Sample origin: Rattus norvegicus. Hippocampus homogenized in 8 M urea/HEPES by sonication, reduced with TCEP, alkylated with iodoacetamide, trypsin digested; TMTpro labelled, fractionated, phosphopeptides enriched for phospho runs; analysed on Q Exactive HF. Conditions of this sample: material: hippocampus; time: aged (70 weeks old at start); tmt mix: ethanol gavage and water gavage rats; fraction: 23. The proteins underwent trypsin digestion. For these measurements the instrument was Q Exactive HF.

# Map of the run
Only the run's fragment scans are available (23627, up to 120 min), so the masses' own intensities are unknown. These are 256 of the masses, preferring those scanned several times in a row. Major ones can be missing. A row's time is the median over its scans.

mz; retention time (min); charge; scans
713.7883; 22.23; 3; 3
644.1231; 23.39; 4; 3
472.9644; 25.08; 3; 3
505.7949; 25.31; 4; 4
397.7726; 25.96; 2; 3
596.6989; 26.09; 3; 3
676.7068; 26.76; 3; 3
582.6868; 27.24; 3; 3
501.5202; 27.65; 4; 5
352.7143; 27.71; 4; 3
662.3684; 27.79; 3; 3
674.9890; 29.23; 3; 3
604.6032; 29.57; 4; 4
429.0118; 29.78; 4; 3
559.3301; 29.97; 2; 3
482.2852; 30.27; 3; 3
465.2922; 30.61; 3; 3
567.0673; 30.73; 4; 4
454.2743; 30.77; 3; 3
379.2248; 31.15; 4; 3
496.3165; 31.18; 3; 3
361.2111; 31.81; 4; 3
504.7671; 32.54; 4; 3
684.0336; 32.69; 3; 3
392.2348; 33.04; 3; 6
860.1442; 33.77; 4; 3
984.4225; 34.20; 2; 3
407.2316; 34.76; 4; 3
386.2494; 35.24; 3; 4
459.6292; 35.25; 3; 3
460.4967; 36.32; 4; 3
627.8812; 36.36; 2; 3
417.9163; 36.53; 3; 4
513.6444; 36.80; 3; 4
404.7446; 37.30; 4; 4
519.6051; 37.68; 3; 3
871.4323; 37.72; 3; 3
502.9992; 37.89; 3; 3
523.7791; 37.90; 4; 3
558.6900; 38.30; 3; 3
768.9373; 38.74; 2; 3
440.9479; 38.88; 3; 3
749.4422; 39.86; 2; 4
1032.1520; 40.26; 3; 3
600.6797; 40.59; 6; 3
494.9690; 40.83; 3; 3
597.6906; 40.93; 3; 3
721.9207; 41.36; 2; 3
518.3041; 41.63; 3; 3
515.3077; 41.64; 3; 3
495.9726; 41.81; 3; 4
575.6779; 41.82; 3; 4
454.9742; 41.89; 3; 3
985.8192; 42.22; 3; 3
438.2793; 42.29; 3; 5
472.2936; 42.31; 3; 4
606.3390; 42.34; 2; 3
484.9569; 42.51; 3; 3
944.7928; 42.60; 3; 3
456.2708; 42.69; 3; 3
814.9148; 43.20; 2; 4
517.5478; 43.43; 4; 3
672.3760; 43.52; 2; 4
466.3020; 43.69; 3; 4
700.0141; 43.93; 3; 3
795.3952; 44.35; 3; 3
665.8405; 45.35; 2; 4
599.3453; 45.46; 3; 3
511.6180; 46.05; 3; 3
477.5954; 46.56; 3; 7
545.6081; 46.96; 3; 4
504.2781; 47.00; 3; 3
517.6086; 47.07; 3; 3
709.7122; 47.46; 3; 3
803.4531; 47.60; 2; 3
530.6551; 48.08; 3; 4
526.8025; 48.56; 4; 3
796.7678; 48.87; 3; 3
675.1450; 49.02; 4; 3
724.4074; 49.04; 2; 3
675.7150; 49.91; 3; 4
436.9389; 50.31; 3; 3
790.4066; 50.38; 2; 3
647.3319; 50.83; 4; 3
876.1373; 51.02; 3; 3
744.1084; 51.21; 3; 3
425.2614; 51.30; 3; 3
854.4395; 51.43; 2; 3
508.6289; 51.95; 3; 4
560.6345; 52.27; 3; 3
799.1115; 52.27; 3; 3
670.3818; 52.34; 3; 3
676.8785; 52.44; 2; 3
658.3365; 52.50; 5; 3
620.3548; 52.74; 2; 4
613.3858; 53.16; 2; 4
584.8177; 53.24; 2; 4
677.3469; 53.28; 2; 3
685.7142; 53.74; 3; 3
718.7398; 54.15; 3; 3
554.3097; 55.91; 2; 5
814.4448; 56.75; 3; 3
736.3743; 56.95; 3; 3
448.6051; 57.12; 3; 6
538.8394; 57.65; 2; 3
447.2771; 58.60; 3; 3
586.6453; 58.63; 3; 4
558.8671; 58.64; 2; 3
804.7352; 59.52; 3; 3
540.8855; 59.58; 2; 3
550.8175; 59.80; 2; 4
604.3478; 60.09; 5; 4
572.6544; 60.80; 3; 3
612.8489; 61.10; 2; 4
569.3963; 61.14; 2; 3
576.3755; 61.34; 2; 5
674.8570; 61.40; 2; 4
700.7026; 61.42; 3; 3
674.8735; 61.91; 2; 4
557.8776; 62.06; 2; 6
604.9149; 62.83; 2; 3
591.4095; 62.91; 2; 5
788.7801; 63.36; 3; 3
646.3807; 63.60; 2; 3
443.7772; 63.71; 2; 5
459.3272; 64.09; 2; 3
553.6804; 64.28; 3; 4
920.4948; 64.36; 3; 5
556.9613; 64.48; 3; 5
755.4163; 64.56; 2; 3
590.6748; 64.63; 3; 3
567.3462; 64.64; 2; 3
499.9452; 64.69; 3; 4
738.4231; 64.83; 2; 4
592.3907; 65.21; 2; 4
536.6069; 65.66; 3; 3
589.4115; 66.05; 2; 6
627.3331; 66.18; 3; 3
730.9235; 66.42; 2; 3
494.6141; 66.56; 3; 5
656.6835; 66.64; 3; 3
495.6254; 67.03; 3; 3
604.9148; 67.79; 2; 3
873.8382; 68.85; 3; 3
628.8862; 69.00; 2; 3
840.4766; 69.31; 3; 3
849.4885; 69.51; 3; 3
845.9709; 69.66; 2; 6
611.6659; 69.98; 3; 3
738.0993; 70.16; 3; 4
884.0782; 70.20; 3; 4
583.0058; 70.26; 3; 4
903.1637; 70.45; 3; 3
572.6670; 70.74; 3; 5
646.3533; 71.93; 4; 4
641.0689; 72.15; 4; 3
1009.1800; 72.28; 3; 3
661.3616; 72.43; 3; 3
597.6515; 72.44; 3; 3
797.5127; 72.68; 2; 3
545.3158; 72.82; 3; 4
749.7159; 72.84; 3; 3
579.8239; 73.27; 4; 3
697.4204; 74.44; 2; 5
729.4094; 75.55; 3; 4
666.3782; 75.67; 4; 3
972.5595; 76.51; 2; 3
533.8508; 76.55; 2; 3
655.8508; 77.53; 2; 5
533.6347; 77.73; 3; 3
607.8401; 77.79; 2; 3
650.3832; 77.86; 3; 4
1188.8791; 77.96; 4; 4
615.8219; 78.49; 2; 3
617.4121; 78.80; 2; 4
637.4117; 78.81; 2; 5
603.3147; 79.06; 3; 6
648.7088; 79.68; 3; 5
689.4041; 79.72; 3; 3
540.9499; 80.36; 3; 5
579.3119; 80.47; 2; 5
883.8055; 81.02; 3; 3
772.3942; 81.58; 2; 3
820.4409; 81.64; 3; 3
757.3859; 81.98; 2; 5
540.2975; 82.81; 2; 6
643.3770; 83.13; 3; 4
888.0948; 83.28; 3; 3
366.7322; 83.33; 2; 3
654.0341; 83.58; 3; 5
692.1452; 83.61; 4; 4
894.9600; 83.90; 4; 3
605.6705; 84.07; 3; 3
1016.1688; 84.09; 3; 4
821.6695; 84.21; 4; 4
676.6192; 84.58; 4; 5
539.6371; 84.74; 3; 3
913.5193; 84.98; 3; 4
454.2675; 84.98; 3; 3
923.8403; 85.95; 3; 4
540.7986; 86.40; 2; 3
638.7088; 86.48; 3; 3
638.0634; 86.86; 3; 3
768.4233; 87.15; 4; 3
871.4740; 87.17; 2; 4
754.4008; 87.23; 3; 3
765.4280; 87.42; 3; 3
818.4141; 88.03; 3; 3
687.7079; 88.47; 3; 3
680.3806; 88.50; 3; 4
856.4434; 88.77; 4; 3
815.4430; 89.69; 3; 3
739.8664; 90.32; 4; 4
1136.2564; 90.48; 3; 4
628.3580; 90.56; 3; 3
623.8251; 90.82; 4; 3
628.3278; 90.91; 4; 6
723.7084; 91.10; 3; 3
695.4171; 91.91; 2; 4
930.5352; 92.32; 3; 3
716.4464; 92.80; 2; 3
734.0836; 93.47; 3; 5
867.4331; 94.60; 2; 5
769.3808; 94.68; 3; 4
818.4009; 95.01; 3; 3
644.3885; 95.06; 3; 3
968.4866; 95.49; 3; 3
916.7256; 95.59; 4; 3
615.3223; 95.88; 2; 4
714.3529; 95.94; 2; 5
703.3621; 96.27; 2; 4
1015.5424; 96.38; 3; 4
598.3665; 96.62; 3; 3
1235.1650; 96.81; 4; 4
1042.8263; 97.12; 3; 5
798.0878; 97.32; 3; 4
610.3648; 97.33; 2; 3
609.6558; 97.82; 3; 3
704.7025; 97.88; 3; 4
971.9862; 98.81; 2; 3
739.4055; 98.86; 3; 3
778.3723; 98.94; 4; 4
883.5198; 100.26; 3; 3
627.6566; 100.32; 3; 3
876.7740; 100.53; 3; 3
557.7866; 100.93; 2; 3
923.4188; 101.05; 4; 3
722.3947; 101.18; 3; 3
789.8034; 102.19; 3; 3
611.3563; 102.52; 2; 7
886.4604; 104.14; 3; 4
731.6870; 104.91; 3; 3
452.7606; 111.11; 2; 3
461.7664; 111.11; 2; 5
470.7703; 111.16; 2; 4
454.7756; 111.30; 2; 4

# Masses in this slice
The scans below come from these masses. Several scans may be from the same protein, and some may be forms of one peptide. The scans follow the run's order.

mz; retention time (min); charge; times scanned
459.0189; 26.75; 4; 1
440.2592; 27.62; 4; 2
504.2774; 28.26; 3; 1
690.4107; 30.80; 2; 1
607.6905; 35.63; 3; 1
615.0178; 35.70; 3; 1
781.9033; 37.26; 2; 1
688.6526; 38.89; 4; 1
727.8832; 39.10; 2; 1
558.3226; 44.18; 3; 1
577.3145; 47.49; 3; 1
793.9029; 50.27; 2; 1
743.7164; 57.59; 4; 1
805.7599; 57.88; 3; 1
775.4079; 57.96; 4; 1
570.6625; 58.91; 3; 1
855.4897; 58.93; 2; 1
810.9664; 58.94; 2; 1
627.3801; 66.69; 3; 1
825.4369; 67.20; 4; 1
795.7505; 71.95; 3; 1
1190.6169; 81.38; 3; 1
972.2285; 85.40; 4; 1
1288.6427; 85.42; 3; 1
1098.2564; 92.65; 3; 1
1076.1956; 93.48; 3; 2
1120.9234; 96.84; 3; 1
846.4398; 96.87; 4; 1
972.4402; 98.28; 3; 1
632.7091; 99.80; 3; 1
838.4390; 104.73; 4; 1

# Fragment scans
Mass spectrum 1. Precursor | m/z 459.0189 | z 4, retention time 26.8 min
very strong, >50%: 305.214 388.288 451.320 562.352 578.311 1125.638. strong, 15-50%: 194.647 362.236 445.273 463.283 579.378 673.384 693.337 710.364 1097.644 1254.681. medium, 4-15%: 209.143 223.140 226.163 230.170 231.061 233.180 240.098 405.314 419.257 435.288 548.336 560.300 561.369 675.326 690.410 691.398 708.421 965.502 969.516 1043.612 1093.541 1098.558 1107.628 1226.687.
Fragment assignments:
whole tag 305.214
y1+ 451.320
b5+ 1125.638
b3+ 578.311
y2-NH3+ 562.352
b4+ 693.337
y2+ 579.378
b2+ 463.283
a5+ 1097.644
b1+ 362.236
b6+ 1254.681
b2-H2O+ 445.273
y2-H2O+ 561.369
a6+ 1226.687
b3-H2O+ 560.300
y3+ 708.421
b4-H2O+ 675.326
b5-H2O+ 1107.628
internal DD 231.061
internal DK[+304.2071] 548.336
y3-H2O+ 690.410
y1++ 226.163
y3-NH3+ 691.398
a2+ 435.288
y5+++ 419.257
Peptide candidates:
  [+304.2071]-GTDDK[+304.2071]EQK[+304.2071] (0.99)

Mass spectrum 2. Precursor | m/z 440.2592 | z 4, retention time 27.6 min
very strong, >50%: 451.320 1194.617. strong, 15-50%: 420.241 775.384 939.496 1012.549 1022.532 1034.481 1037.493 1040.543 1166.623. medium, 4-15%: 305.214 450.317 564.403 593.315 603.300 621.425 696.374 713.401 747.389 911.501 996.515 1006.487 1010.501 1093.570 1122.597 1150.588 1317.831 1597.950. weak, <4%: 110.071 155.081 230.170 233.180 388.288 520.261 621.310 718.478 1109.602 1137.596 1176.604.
Fragment assignments:
y1+ 451.320
b8+ 1194.617
b1+ 420.241
b6+ 1040.543
a8+ 1166.623
b6-H2O+ 1022.532
a6+ 1012.549
b5+ 939.496
y3+ 621.425
whole tag 305.214
y2+ 564.403
b3+ 713.401
a5+ 911.501
b3-NH3+ 696.374
H immonium 110.071
b8-H2O+ 1176.604
internal PG 155.081
a7+ 1109.602
y4+ 718.478
internal HRPE 520.261
b7+ 1137.596
Peptide candidates:
  [+304.2071]-DHRPETPGIK[+304.2071] (0.99)

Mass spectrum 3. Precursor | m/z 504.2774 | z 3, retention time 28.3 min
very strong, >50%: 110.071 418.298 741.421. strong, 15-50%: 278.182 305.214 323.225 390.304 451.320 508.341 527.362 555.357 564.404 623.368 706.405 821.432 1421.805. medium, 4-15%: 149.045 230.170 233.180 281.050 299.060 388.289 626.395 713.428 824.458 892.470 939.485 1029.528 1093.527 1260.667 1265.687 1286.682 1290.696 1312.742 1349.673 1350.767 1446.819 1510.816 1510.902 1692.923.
Fragment assignments:
H immonium 110.071
b1+ 418.298
b4+ 741.421
b2++ 278.182
y2+ 508.341
y1+ 451.320
y3+ 623.368
b2+ 555.357
y5-CH4SO+ 821.432
whole tag 305.214
a2+ 527.362
y4-CH4SO+ 706.405
a1+ 390.304
b6-CH4SO+ 939.485
y6-CH4SO+ 892.470
b3+ 626.395
y7-CH4SO+ 1029.528
prec+ 1510.816
b5-CH4SO+ 824.458
y7+ 1093.527
a4+ 713.428
Peptide candidates:
  [+304.2071]-IHADM[+15.9949]DGK[+304.2071] (0.99)

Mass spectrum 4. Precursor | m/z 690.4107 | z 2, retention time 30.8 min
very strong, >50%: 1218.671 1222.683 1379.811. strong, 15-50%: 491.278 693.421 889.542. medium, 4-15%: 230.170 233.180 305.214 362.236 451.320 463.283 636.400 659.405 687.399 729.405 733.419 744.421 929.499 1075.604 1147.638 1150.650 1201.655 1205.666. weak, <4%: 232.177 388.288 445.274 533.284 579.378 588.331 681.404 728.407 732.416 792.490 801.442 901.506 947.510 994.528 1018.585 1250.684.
Fragment assignments:
prec+ 1379.811
y6+ 889.542
b2+ 491.278
y4+ 693.421
b4+ 687.399
y1+ 451.320
a2+ 463.283
y3+ 636.400
b7+ 929.499
b1+ 362.236
whole tag 305.214
b5+ 744.421
a4+ 659.405
b3+ 588.331
b6+ 801.442
y2+ 579.378
y7+ 1018.585
y5+ 792.490
prec-H2O++ 681.404
a7+ 901.506
y6++ 445.274
Peptide candidates:
  [+304.2071]-GEPVGGQK[+304.2071] (0.99)

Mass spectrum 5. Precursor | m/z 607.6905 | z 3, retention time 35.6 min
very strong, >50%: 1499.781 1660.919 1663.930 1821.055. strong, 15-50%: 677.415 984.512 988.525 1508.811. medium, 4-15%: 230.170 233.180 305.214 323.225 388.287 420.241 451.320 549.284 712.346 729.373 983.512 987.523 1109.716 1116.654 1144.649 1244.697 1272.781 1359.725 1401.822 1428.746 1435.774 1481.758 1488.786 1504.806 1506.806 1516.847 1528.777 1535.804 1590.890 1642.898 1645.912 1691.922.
Fragment assignments:
prec+ 1821.055
y3+ 677.415
b4+ 1144.649
b1+ 420.241
whole tag 305.214
y1+ 451.320
a4+ 1116.654
b3+ 712.346
y6+ 1401.822
b2+ 549.284
y4+ 1109.716
y5+ 1272.781
Peptide candidates:
  [+304.2071]-DEYK[+304.2071]PEK[+304.2071] (0.99)

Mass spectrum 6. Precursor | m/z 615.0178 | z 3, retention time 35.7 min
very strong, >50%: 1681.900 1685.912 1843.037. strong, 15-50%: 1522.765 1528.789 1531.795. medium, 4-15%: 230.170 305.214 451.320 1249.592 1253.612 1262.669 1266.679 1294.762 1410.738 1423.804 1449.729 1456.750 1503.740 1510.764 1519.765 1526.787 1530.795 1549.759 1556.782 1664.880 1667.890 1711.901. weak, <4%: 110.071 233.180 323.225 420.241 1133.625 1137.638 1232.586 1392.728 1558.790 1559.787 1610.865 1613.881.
Fragment assignments:
prec+ 1843.037
y6+ 1423.804
whole tag 305.214
y5+ 1294.762
y1+ 451.320
b1+ 420.241
b6+ 1392.728
Peptide candidates:
  [+304.2071]-DEYK[+304.2071]PEK[+304.2071] with a sodium ion in place of a proton (+21.982 Da) (unlocalised) (0.25)

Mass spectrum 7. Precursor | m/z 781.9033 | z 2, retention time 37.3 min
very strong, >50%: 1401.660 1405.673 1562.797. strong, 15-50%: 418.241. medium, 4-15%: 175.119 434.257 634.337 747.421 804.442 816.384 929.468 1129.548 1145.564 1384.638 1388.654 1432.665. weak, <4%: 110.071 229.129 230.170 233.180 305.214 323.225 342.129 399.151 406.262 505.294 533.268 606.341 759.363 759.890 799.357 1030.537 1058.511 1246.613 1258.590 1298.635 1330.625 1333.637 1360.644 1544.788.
Fragment assignments:
prec+ 1562.797
y4+ 418.241
y11+ 1129.548
b3+ 634.337
y9+ 929.468
b4+ 747.421
b5+ 804.442
y8+ 816.384
y1+ 175.119
b8+ 1145.564
b1+ 434.257
y5+ 533.268
y10+ 1058.511
y7+ 759.363
b2+ 505.294
whole tag 305.214
b7+ 1030.537
b9+ 1246.613
a3+ 606.341
y2-NH3+ 229.129
internal GPEN[+0.9840] 399.151
y8-NH3+ 799.357
a1+ 406.262
internal PEN[+0.9840] 342.129
Peptide candidates:
  [+304.2071]-EAELGPEN[+0.9840]TAAR (0.99)

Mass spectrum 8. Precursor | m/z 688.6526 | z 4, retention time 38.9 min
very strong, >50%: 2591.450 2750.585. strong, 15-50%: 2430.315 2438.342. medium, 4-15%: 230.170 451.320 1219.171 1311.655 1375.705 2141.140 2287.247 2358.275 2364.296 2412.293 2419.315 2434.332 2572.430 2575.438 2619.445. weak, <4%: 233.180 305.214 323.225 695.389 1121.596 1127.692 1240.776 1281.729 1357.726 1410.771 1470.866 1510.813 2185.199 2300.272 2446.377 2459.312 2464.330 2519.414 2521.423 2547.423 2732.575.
Fragment assignments:
y1+ 451.320
b6+ 1281.729
y7+ 1470.866
whole tag 305.214
y3+ 695.389
y5+ 1240.776
y4+ 1127.692
b7+ 1410.771
Peptide candidates:
  [+304.2071]-TAEQK[+304.2071]DETLK[+304.2071]EDK[+304.2071] (0.90)

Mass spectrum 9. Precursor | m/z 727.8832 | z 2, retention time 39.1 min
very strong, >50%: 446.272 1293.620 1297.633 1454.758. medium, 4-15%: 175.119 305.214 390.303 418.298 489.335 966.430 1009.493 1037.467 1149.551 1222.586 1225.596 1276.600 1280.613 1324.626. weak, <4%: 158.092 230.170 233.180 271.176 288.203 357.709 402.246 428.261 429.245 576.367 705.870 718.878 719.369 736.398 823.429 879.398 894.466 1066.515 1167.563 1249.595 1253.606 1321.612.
Fragment assignments:
prec+ 1454.758
y4+ 446.272
y10+ 1037.467
b7+ 1009.493
y1+ 175.119
b1+ 418.298
y9+ 966.430
b9-H2O+ 1149.551
b2+ 489.335
a1+ 390.303
whole tag 305.214
y7+ 719.369
b9+ 1167.563
b6+ 894.466
y2-NH3+ 271.176
b4+ 736.398
b3+ 576.367
b5+ 823.429
prec-H2O++ 718.878
y4-NH3+ 429.245
y8+ 879.398
y4-H2O+ 428.261
b8+ 1066.515
y1-NH3+ 158.092
y2+ 288.203
Peptide candidates:
  [+304.2071]-LASC[+57.0215]SADGTIR (0.99)

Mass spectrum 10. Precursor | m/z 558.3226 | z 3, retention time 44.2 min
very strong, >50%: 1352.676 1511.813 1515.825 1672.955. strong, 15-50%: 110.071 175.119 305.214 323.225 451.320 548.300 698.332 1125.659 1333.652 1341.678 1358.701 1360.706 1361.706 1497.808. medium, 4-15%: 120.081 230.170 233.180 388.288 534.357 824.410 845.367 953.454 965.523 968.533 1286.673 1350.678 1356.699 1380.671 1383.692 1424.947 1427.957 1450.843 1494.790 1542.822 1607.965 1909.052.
Fragment assignments:
prec+ 1672.955
y1+ 175.119
y6+ 1125.659
b2+ 548.300
whole tag 305.214
b4+ 824.410
b5+ 953.454
F immonium 120.081
Peptide candidates:
  [+304.2071]-QDFEELK[+304.2071]R (0.70)

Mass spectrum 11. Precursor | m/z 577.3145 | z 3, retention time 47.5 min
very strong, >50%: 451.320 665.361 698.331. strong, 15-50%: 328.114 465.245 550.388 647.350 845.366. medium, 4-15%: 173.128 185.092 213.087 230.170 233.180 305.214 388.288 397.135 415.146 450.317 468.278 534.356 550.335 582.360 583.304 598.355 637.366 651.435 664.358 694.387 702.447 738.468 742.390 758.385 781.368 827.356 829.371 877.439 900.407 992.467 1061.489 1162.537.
Fragment assignments:
y1+ 451.320
b3+ 665.361
y2+ 550.388
b1+ 465.245
internal PDD 328.114
b3-H2O+ 647.350
internal PD 213.087
b6+ 992.467
a3+ 637.366
y3+ 651.435
whole tag 305.214
b8-H2O+ 1162.537
b5+ 877.439
internal SPDD 415.146
b7-H2O+ 1061.489
y4+ 738.468
a2+ 550.335
internal SP 185.092
Peptide candidates:
  [+304.2071]-C[+57.0215]LSPDDSTVK[+304.2071] (0.99)

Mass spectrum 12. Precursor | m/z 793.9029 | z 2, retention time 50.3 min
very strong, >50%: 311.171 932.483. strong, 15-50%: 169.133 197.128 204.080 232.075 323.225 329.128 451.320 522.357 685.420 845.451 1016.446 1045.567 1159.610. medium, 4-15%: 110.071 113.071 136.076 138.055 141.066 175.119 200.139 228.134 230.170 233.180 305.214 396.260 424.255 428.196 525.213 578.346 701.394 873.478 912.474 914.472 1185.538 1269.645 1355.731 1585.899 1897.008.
Fragment assignments: nothing assigned
Peptide candidates: no peptide assigned

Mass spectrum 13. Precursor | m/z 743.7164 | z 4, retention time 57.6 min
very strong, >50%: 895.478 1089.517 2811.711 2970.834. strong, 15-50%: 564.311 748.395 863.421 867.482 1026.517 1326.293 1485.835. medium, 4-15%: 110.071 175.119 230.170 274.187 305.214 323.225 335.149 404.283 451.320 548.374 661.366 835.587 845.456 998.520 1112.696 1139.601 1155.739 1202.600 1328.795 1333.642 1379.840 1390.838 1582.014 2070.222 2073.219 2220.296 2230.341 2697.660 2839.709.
Fragment assignments:
y6+ 748.395
y1+ 175.119
whole tag 305.214
y9+ 1390.838
y2+ 274.187
y7+ 845.456
b6+ 1582.014
Peptide candidates:
  [+304.2071]-K[+304.2071]LSK[+304.2071]PDLK[+304.2071]PFTPEVR (0.90)

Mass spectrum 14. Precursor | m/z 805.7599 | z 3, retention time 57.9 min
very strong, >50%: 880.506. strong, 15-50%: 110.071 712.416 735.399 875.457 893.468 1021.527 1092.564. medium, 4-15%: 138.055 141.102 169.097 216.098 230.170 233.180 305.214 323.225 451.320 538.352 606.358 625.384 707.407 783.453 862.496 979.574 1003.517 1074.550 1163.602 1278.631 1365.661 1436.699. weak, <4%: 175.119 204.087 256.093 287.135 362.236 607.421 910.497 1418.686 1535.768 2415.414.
Fragment assignments:
y6+ 880.506
b8+ 1092.564
b4+ 735.399
b6+ 893.468
b6-H2O+ 875.457
b7+ 1021.527
y4+ 712.416
y1+ 451.320
b7-H2O+ 1003.517
b3+ 606.358
a4+ 707.407
y3+ 625.384
b9+ 1163.602
y5+ 783.453
y2+ 538.352
b11+ 1365.661
whole tag 305.214
y7+ 979.574
b12+ 1436.699
y6-H2O+ 862.496
internal PA 169.097
internal PA-CO 141.102
internal SQ 216.098
b10+ 1278.631
b8-H2O+ 1074.550
internal ASQ 287.135
b13+ 1535.768
b1+ 362.236
b12-H2O+ 1418.686
Peptide candidates:
  [+304.2071]-GPFEASQAADSAVPASSSK[+304.2071] (0.99)

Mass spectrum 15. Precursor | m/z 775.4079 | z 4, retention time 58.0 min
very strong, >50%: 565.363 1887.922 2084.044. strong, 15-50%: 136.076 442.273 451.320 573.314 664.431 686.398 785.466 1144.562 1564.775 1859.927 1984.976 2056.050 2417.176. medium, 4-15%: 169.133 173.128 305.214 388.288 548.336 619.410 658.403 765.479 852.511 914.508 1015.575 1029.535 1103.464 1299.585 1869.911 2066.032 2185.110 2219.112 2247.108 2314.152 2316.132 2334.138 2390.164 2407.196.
Fragment assignments:
b13+ 1887.922
y2+ 565.363
b15+ 2084.044
a15+ 2056.050
b3+ 686.398
b2+ 573.314
Y immonium 136.076
b1+ 442.273
y1+ 451.320
b10+ 1564.775
y3+ 664.431
b7+ 1144.562
b4+ 785.466
b18-H2O+ 2417.176
b14+ 1984.976
a13+ 1859.927
b17-H2O+ 2316.132
b16+ 2247.108
a3+ 658.403
b5+ 914.508
y5+ 852.511
whole tag 305.214
y4+ 765.479
b13-H2O+ 1869.911
a16+ 2219.112
y2-NH3+ 548.336
y17+ 2314.152
b17+ 2334.138
y16+ 2185.110
b6+ 1029.535
b15-H2O+ 2066.032
y6+ 1015.575
Peptide candidates:
  [+304.2071]-HMLVEDDYTRPPEPVYSTVNK[+304.2071] (0.99)

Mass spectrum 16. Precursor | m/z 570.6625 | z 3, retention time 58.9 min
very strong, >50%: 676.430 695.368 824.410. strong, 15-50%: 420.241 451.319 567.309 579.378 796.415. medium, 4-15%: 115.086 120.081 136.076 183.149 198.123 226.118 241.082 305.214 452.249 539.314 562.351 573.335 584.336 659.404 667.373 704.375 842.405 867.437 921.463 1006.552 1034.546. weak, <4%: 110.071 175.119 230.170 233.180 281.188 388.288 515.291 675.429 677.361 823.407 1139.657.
Fragment assignments:
y3+ 676.430
b4+ 824.410
b3+ 695.368
y1+ 451.319
b2+ 567.309
y2+ 579.378
b1+ 420.241
a4+ 796.415
y2-NH3+ 562.351
F immonium 120.081
y3-NH3+ 659.404
b5+ 921.463
internal PQ 226.118
a3+ 667.373
whole tag 305.214
b6+ 1034.546
a6+ 1006.552
a2+ 539.314
internal PQ-CO 198.123
b3-H2O+ 677.361
Peptide candidates:
  [+304.2071]-DFQEPLPQK[+304.2071] (0.99)

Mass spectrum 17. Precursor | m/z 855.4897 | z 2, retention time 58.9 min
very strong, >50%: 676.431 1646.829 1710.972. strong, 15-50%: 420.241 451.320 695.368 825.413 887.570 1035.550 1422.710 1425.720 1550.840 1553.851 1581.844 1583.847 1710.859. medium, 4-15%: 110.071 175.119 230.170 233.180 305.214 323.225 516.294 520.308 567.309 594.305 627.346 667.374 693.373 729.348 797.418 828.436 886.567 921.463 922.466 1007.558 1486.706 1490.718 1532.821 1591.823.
The same neutral mass as scan 16, in a different charge state and at about the same time. Recurring here: that scan's b1+, b2+, b3+, b5+, y1+ and y3+.
Fragment assignments:
y3+ 676.431
b3+ 695.368
b1+ 420.241
y1+ 451.320
y5+ 886.567
b2+ 567.309
whole tag 305.214
a3+ 667.374
b5+ 921.463
Peptide candidates:
  [+304.2071]-DFQEPLPQK[+304.2071] (0.99)

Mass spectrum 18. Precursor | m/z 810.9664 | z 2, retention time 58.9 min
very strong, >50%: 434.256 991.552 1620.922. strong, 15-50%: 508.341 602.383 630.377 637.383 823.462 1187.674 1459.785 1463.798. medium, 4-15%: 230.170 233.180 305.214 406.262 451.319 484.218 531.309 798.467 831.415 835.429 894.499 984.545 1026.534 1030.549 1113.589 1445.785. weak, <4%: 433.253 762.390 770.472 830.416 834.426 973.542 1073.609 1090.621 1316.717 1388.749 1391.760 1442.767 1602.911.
Fragment assignments:
y6+ 991.552
prec+ 1620.922
b1+ 434.256
b3+ 630.377
y8+ 1187.674
y2+ 508.341
a3+ 602.383
y4+ 823.462
y3+ 637.383
a1+ 406.262
b2+ 531.309
b5+ 798.467
whole tag 305.214
b7+ 1113.589
y1+ 451.319
y5+ 894.499
b6+ 984.545
internal PAWE 484.218
y6-H2O+ 973.542
y7+ 1090.621
a5+ 770.472
Peptide candidates:
  [+304.2071]-EPVPAWEGK[+304.2071] (0.99)

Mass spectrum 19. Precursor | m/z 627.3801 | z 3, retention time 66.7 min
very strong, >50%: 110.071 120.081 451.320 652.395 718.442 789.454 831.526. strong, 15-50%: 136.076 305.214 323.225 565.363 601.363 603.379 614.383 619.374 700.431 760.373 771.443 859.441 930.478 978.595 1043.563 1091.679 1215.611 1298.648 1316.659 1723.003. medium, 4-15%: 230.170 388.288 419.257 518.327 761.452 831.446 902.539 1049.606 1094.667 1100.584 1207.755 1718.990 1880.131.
Fragment assignments:
H immonium 110.071
b5+ 831.526
b4+ 718.442
F immonium 120.081
y3+ 652.395
y4+ 789.454
y1+ 451.320
b6+ 978.595
b3+ 619.374
b4-H2O+ 700.431
y2+ 565.363
b3-H2O+ 601.363
b7+ 1091.679
whole tag 305.214
y4-H2O+ 771.443
b2+ 518.327
prec+ 1880.131
b1+ 419.257
y5+ 902.539
y6+ 1049.606
Peptide candidates:
  [+304.2071]-NVTVLFLHSNK[+304.2071] (0.99)

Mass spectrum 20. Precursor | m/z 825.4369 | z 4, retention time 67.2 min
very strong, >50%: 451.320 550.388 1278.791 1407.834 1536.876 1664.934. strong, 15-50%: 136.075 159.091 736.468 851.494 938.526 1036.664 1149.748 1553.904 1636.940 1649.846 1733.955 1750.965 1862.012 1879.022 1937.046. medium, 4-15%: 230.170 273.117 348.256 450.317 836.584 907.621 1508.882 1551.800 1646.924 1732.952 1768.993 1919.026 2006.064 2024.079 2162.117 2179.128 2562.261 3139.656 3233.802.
Fragment assignments:
y1+ 451.320
b8+ 1536.876
b9+ 1664.934
b7+ 1407.834
y2+ 550.388
b6+ 1278.791
W immonium 159.091
b12+ 1937.046
b5+ 1149.748
y3+ 736.468
b4+ 1036.664
b10-H2O+ 1733.955
y5+ 938.526
Y immonium 136.075
b11-H2O+ 1862.012
y4+ 851.494
a9+ 1636.940
b13+ 2024.079
b12-H2O+ 1919.026
b13-H2O+ 2006.064
a8+ 1508.882
b9-H2O+ 1646.924
b3+ 907.621
b2+ 836.584
internal SQG 273.117
Peptide candidates:
  [+304.2071]-K[+304.2071]VAELEEEQSQGSSSYSDWVK[+304.2071] (0.99)

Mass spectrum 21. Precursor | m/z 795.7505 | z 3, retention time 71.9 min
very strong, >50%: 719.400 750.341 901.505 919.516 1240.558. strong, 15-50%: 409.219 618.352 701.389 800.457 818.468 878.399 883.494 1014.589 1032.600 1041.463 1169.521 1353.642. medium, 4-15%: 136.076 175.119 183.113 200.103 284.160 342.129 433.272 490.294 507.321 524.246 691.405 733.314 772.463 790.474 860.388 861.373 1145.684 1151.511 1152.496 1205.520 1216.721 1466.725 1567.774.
Fragment assignments:
b7-H2O+ 901.505
y6+ 750.341
b7+ 919.516
b5+ 719.400
y10+ 1240.558
y8+ 1041.463
b4+ 618.352
b5-H2O+ 701.389
b8-H2O+ 1014.589
y11+ 1353.642
y9+ 1169.521
b6+ 818.468
y3+ 409.219
y7+ 878.399
b6-H2O+ 800.457
b8+ 1032.600
y7-NH3+ 861.373
y9-NH3+ 1152.496
y1+ 175.119
y13+ 1567.774
b9+ 1145.684
b3+ 490.294
b2+ 433.272
y4+ 524.246
y6-NH3+ 733.314
y7-H2O+ 860.388
y12+ 1466.725
a5+ 691.405
internal AQ 200.103
Y immonium 136.076
b10+ 1216.721
a6+ 790.474
y9-H2O+ 1151.511
internal PED 342.129
Peptide candidates:
  [+304.2071]-GAGQTVTIIAQYQPEDYAR (0.99)

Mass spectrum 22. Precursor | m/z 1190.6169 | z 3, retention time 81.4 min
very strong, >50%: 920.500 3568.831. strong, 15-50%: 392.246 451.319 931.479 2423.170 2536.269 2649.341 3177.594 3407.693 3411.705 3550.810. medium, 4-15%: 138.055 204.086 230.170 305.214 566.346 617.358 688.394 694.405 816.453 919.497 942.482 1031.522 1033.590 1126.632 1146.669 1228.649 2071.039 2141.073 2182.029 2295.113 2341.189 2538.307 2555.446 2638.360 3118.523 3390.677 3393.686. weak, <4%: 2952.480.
Fragment assignments: nothing assigned
Peptide candidates: unassigned

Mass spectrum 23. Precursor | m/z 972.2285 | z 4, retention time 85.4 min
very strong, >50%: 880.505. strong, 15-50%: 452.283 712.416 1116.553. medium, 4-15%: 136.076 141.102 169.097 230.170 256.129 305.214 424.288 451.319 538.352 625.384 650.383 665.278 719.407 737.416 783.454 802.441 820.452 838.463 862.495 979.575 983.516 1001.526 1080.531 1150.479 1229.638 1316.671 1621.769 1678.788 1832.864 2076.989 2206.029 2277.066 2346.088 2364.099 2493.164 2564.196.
Against scan 14, this peptide measures about 1470.63 Da heavier. Shared peaks include scan 14's y1+, y2+, y3+, y4+, y5+, y6+ and y7+. Shifted by that mass: that scan's b1+ to 1832.864 (b15+ here), b3+ to 2076.989 (b17+ here), b4+ to 2206.029 (b18+ here), b6+ to 2364.099 (b20+ here).
Fragment assignments:
y6+ 880.505
b1+ 452.283
b7+ 1116.553
y4+ 712.416
y2+ 538.352
b18+ 2206.029
y3+ 625.384
b5-H2O+ 820.452
b5+ 838.463
b3+ 650.383
y5+ 783.454
y1+ 451.319
Y immonium 136.076
internal PA-CO 141.102
b4+ 737.416
b19+ 2277.066
b20+ 2364.099
internal PA 169.097
a1+ 424.288
y6-H2O+ 862.495
b4-H2O+ 719.407
whole tag 305.214
b8+ 1229.638
b20-H2O+ 2346.088
b12+ 1621.769
y7+ 979.575
internal PTSTYD 665.278
b9+ 1316.671
b17+ 2076.989
b6+ 1001.526
b6-H2O+ 983.516
b15+ 1832.864
internal PAS 256.129
b13+ 1678.788
Peptide candidates:
  [+304.2071]-FPTSTYDLSGPEGPGPFEASQAADSAVPASSSK[+304.2071] plus a sodium ion in place of a proton (+21.982 Da), site not determined (0.90)

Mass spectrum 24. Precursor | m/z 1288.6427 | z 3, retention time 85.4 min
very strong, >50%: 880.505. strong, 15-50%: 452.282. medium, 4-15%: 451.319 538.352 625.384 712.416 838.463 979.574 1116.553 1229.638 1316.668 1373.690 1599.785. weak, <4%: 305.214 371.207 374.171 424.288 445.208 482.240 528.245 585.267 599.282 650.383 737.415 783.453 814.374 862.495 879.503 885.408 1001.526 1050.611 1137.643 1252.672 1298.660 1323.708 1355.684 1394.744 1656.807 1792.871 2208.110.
Relative to scan 23, the neutral mass is about 21.98 Da lighter. Shared peaks include scan 23's b9+, y1+, y2+, y3+, y4+, y5+, y6+ and y7+. Shifted by that mass: that scan's b12+ to 1599.785, b13+ to 1656.807.
Fragment assignments:
y6+ 880.505
b1+ 452.282
b7+ 1116.553
y7+ 979.574
y4+ 712.416
b8+ 1229.638
b9+ 1316.668
y3+ 625.384
y2+ 538.352
b10+ 1373.690
y1+ 451.319
b12+ 1599.785
b5+ 838.463
y9+ 1137.643
b6+ 1001.526
b13+ 1656.807
b3+ 650.383
y6-H2O+ 862.495
y5+ 783.453
internal PGPFE 528.245
y8+ 1050.611
y10+ 1252.672
a1+ 424.288
b4+ 737.415
y11+ 1323.708
internal PGPFEA 599.282
b10-H2O+ 1355.684
b9-H2O+ 1298.660
whole tag 305.214
internal PFE 374.171
b15-H2O+ 1792.871
y20+ 2208.110
internal PFEA 445.208
y12+ 1394.744
Peptide candidates:
  [+304.2071]-FPTSTYDLSGPEGPGPFEASQAADSAVPASSSK[+304.2071] (0.99)

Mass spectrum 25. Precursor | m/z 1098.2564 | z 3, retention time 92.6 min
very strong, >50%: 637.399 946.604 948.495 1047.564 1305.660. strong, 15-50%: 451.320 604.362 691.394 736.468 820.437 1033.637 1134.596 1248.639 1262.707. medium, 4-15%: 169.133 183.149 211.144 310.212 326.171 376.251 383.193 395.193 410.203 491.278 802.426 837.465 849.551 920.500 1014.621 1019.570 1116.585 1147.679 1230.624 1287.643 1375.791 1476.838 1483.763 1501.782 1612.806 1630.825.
Fragment assignments:
y2+ 637.399
b7+ 1047.564
y5+ 946.604
b6+ 948.495
b10+ 1305.660
y1+ 451.320
y3+ 736.468
b5+ 820.437
b8+ 1134.596
b9+ 1248.639
y8+ 1262.707
y6+ 1033.637
b3+ 604.362
b4+ 691.394
b2+ 491.278
y10+ 1476.838
y7+ 1147.679
b8-H2O+ 1116.585
b9-H2O+ 1230.624
internal PL 211.144
b12+ 1501.782
internal PVE 326.171
b5-H2O+ 802.426
a6+ 920.500
b10-H2O+ 1287.643
y9+ 1375.791
y4+ 849.551
internal PL-CO 183.149
a7+ 1019.570
b12-H2O+ 1483.763
b1+ 376.251
b13-H2O+ 1612.806
internal GPVE 383.193
internal PLV 310.212
b13+ 1630.825
Peptide candidates:
  [+304.2071]-ADLSEQVSNGPVESVTLDNSPLVWK[+304.2071] (0.99)

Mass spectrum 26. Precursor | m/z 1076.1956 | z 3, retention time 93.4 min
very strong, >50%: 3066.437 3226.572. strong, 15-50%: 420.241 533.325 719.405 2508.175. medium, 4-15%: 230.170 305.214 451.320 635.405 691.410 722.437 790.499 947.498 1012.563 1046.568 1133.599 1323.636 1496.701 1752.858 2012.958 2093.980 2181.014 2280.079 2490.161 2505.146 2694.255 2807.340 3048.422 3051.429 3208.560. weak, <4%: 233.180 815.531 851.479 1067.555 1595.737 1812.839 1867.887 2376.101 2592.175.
Fragment assignments:
prec+ 3226.572
y20+ 2508.175
b3+ 719.405
b2+ 533.325
b1+ 420.241
y3+ 635.405
a3+ 691.410
y16+ 2093.980
y17+ 2181.014
y4+ 722.437
y21+ 2694.255
y1+ 451.320
y22+ 2807.340
b6+ 1046.568
b5+ 947.498
b10+ 1496.701
y18+ 2280.079
b7+ 1133.599
y20-H2O+ 2490.161
b19+ 2505.146
b15+ 2012.958
whole tag 305.214
y7+ 1067.555
y5+ 851.479
b20+ 2592.175
b13+ 1812.839
y14+ 1867.887
b18+ 2376.101
Peptide candidates:
  [+304.2071]-DLWPMVSPEDTQSLSFSEESPSK[+304.2071], carrying a sodium ion in place of a proton (+21.982 Da) at an undetermined site (0.90)

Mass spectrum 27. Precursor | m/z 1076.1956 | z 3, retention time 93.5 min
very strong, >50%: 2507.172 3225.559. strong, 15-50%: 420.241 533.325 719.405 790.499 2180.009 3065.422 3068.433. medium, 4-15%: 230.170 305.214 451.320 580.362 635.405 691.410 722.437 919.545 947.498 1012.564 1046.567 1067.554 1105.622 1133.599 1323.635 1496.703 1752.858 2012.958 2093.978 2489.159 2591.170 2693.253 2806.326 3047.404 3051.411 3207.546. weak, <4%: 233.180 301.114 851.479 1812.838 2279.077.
Same precursor as scan 26 and at about the same time. Recurring here: scan 26's b13+, b15+, y1+, y3+, y4+, y5+, y7+ and y16+.
Fragment assignments:
b3+ 719.405
b2+ 533.325
b1+ 420.241
y3+ 635.405
y16+ 2093.978
y1+ 451.320
a3+ 691.410
y4+ 722.437
b6+ 1046.567
b5+ 947.498
b7+ 1133.599
whole tag 305.214
y7+ 1067.554
b15+ 2012.958
b10+ 1496.703
y5+ 851.479
b13+ 1812.838
Peptide candidates:
  [+304.2071]-DLWPMVSPEDTQSLSFSEESPSK[+304.2071] + a sodium ion in place of a proton (+21.982 Da) (site open) (0.90)

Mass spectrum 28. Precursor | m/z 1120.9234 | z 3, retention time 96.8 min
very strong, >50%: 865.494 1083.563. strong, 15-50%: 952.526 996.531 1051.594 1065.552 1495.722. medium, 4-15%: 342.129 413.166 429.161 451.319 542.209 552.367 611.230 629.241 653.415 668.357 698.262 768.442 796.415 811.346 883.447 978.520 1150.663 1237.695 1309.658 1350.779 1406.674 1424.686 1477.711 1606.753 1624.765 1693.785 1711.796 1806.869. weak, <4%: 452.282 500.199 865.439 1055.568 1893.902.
Fragment assignments:
b7+ 1083.563
y5+ 865.494
b6+ 996.531
y6+ 952.526
y7+ 1051.594
b11+ 1495.722
b7-H2O+ 1065.552
internal PEDAE 542.209
y3+ 653.415
b5+ 883.447
b12+ 1624.765
internal PEDAES 629.241
internal PED 342.129
y9+ 1237.695
b4+ 796.415
b6-H2O+ 978.520
y1+ 451.319
b10+ 1424.686
b9+ 1309.658
b3+ 668.357
b13-H2O+ 1693.785
internal PEDA 413.166
y10+ 1350.779
b13+ 1711.796
y8+ 1150.663
y2+ 552.367
b12-H2O+ 1606.753
b10-H2O+ 1406.674
b11-H2O+ 1477.711
internal SPED 429.161
y4+ 768.442
b14-H2O+ 1806.869
b15-H2O+ 1893.902
b5-H2O+ 865.439
b1+ 452.282
a7+ 1055.568
Peptide candidates:
  [+304.2071]-FTDQSLSPEDAESLSVLSVVSPDTTK[+304.2071] (0.99)

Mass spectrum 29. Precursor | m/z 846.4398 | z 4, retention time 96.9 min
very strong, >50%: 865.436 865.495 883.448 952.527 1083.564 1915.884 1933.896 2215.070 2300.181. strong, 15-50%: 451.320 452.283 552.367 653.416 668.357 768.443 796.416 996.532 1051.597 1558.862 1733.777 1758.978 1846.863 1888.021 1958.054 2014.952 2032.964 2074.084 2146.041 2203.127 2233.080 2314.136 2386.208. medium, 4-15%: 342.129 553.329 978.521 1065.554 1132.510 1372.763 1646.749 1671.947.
Against scan 28, the neutral mass is about 21.98 Da heavier. The peaks in common include scan 28's b7+, y1+, y2+, y3+, y4+, y5+, y6+ and y7+. Moved by the same mass: scan 28's b12+ to 1646.749, b13+ to 1733.777.
Fragment assignments:
y19+ 2300.181
y5+ 865.495
b18-H2O+ 2215.070
b5+ 883.448
b5-H2O+ 865.436
b15-H2O+ 1915.884
b15+ 1933.896
y6+ 952.527
b7+ 1083.564
b3+ 668.357
b4+ 796.416
b16+ 2032.964
b18+ 2233.080
y3+ 653.416
y17+ 2074.084
y1+ 451.320
b16-H2O+ 2014.952
b17+ 2146.041
y2+ 552.367
y4+ 768.443
b6+ 996.532
b19-H2O+ 2314.136
b1+ 452.283
b13+ 1733.777
y18+ 2203.127
b14+ 1846.863
y7+ 1051.597
b2+ 553.329
b12+ 1646.749
b6-H2O+ 978.521
b7-H2O+ 1065.554
Peptide candidates:
  [+304.2071]-FTDQSLSPEDAESLSVLSVVSPDTTK[+304.2071] plus a sodium ion in place of a proton (+21.982 Da), site not determined (0.90)

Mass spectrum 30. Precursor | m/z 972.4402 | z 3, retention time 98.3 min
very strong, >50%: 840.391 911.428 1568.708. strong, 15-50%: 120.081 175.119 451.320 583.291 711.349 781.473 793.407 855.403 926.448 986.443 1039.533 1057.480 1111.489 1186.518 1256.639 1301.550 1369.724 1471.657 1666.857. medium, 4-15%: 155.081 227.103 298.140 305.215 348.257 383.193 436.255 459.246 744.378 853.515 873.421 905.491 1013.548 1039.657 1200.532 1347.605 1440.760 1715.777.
Fragment assignments:
y14+ 1568.708
b5+ 911.428
b4+ 840.391
F immonium 120.081
y11+ 1301.550
y7+ 855.403
y8+ 986.443
b2+ 583.291
y9+ 1057.480
b3+ 711.349
y10+ 1186.518
y1+ 175.119
y13+ 1471.657
b7-H2O+ 1111.489
internal PG 155.081
b9+ 1347.605
b8+ 1200.532
internal PGID 383.193
whole tag 305.215
y15+ 1715.777
b1+ 436.255
Peptide candidates:
  [+304.2071]-MM[+15.9949]QEAMSAFPGIDEAMSYAEVMR (0.95)

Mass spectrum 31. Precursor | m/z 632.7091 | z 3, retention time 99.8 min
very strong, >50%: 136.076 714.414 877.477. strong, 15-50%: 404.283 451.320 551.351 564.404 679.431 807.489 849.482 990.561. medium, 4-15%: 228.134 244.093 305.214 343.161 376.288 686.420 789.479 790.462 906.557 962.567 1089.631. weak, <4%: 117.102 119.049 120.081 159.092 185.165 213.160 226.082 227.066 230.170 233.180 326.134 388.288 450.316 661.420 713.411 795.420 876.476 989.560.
Fragment assignments:
b4+ 877.477
b3+ 714.414
Y immonium 136.076
y1+ 451.320
b5+ 990.561
y3+ 679.431
b2+ 551.351
y2+ 564.404
y4+ 807.489
a4+ 849.482
b1+ 404.283
y4-NH3+ 790.462
y4-H2O+ 789.479
a3+ 686.420
internal QD 244.093
y5+ 906.557
whole tag 305.214
b6+ 1089.631
a5+ 962.567
internal VQD 343.161
internal VQ 228.134
a1+ 376.288
internal LV-CO 185.165
F immonium 120.081
y3-H2O+ 661.420
internal LV 213.160
Peptide candidates:
  [+304.2071]-VFYYLVQDLK[+304.2071] (0.99)

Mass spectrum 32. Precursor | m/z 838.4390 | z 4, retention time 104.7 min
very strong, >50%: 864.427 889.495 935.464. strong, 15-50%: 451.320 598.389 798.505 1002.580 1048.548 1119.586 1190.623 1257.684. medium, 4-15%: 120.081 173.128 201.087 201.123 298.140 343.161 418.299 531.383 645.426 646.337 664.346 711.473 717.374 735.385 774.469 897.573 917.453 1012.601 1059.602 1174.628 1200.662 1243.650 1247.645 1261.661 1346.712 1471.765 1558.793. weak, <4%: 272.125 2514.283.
Fragment assignments:
b6+ 935.464
b5+ 864.427
y2+ 598.389
b7+ 1048.548
b8+ 1119.586
y4+ 798.505
y1+ 451.320
b9+ 1190.623
y9+ 1257.684
b4+ 735.385
y3+ 711.473
b10+ 1247.645
F immonium 120.081
b3+ 664.346
b4-H2O+ 717.374
y6+ 1012.601
y5+ 897.573
internal SL 201.123
internal AGVD 343.161
y8+ 1200.662
internal SL-CO 173.128
internal AE 201.087
b3-H2O+ 646.337
b11+ 1346.712
b6-H2O+ 917.453
internal AEA 272.125
Peptide candidates:
  [+304.2071]-EETAEALAAGVDIGEFSVGGMDVSLFK[+304.2071] (0.99)

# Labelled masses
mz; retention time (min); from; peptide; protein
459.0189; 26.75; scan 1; [+304.2071]-GTDDK[+304.2071]EQK[+304.2071]; Map1a
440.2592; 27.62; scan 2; [+304.2071]-DHRPETPGIK[+304.2071]; Psd3
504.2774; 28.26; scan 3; [+304.2071]-IHADM[+15.9949]DGK[+304.2071]; Psd3
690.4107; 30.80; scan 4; [+304.2071]-GEPVGGQK[+304.2071]; Map1a
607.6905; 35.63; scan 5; [+304.2071]-DEYK[+304.2071]PEK[+304.2071]; Psd3
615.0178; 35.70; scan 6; [+304.2071]-DEYK[+304.2071]PEK[+304.2071] with a sodium ion in place of a proton (+21.982 Da) (unlocalised) (only a guess); Psd3, if the peptide is right
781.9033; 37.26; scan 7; [+304.2071]-EAELGPEN[+0.9840]TAAR; Map1a
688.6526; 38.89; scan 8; [+304.2071]-TAEQK[+304.2071]DETLK[+304.2071]EDK[+304.2071]; Map1a
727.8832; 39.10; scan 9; [+304.2071]-LASC[+57.0215]SADGTIR; Strn4
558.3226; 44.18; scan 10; [+304.2071]-QDFEELK[+304.2071]R (uncertain); Map1a, if the peptide is right
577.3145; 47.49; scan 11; [+304.2071]-C[+57.0215]LSPDDSTVK[+304.2071]; Map1a
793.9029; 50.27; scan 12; unknown; -
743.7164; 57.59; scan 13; [+304.2071]-K[+304.2071]LSK[+304.2071]PDLK[+304.2071]PFTPEVR; Map1a
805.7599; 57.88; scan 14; [+304.2071]-GPFEASQAADSAVPASSSK[+304.2071]; Map1a
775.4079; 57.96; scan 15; [+304.2071]-HMLVEDDYTRPPEPVYSTVNK[+304.2071]; Dlg2
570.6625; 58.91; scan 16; [+304.2071]-DFQEPLPQK[+304.2071]; Map1a
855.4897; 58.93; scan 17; [+304.2071]-DFQEPLPQK[+304.2071]; Map1a
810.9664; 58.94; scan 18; [+304.2071]-EPVPAWEGK[+304.2071]; Map1a
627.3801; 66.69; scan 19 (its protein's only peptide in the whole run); [+304.2071]-NVTVLFLHSNK[+304.2071]; Erbin (rests on one peptide)
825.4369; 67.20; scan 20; [+304.2071]-K[+304.2071]VAELEEEQSQGSSSYSDWVK[+304.2071]; Map1a
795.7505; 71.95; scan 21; [+304.2071]-GAGQTVTIIAQYQPEDYAR; Dlg2
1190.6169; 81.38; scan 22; unknown; -
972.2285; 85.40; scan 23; [+304.2071]-FPTSTYDLSGPEGPGPFEASQAADSAVPASSSK[+304.2071] plus a sodium ion in place of a proton (+21.982 Da), site not determined; Map1a
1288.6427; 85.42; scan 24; [+304.2071]-FPTSTYDLSGPEGPGPFEASQAADSAVPASSSK[+304.2071]; Map1a
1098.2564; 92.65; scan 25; [+304.2071]-ADLSEQVSNGPVESVTLDNSPLVWK[+304.2071]; Strn4
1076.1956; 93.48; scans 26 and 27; [+304.2071]-DLWPMVSPEDTQSLSFSEESPSK[+304.2071] with a sodium ion in place of a proton (+21.982 Da) (unlocalised); Map1a
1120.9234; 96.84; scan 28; [+304.2071]-FTDQSLSPEDAESLSVLSVVSPDTTK[+304.2071]; Map1a
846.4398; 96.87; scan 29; [+304.2071]-FTDQSLSPEDAESLSVLSVVSPDTTK[+304.2071] plus a sodium ion in place of a proton (+21.982 Da), site not determined; Map1a
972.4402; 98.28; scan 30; [+304.2071]-MM[+15.9949]QEAMSAFPGIDEAMSYAEVMR; Get3
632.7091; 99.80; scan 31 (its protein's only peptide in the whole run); [+304.2071]-VFYYLVQDLK[+304.2071]; Magoh (rests on one peptide)
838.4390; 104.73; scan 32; [+304.2071]-EETAEALAAGVDIGEFSVGGMDVSLFK[+304.2071]; Uggt1

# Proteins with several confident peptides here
- Scans 1, 4, 7, 8, 11, 13, 14, 16, 17, 18, 20, 23, 24, 26, 27, 28 and 29: 13 peptides of Microtubule-associated protein 1A (Map1a, P34926). These scans cover residues 105-125, 458-472, 629-640, 766-798, 978-987, 1128-1153, 1172-1194, 1493-1500, 1531-1543, 1626-1642 and 1723-1731 of its 2774 residues. Scan 10 may belong here too.
- Scans 2, 3 and 5: 3 peptides of Pleckstrin and Sec7 domain containing 3 (Psd3, A0A8I5Y8H6). These scans cover residues 1044-1051, 1077-1083 and 1283-1292 of its 1296 residues. Scan 6 may belong here too.
- Scans 9 and 25: 2 peptides of Striatin 4 (Strn4, A0A8I6AK86). These scans cover residues 147-171 and 565-575 of its 759 residues.
- Scans 15 and 21: 2 peptides of Disks large homolog 2 (Dlg2, Q63622). These scans cover residues 333-353 and 489-507 of its 852 residues.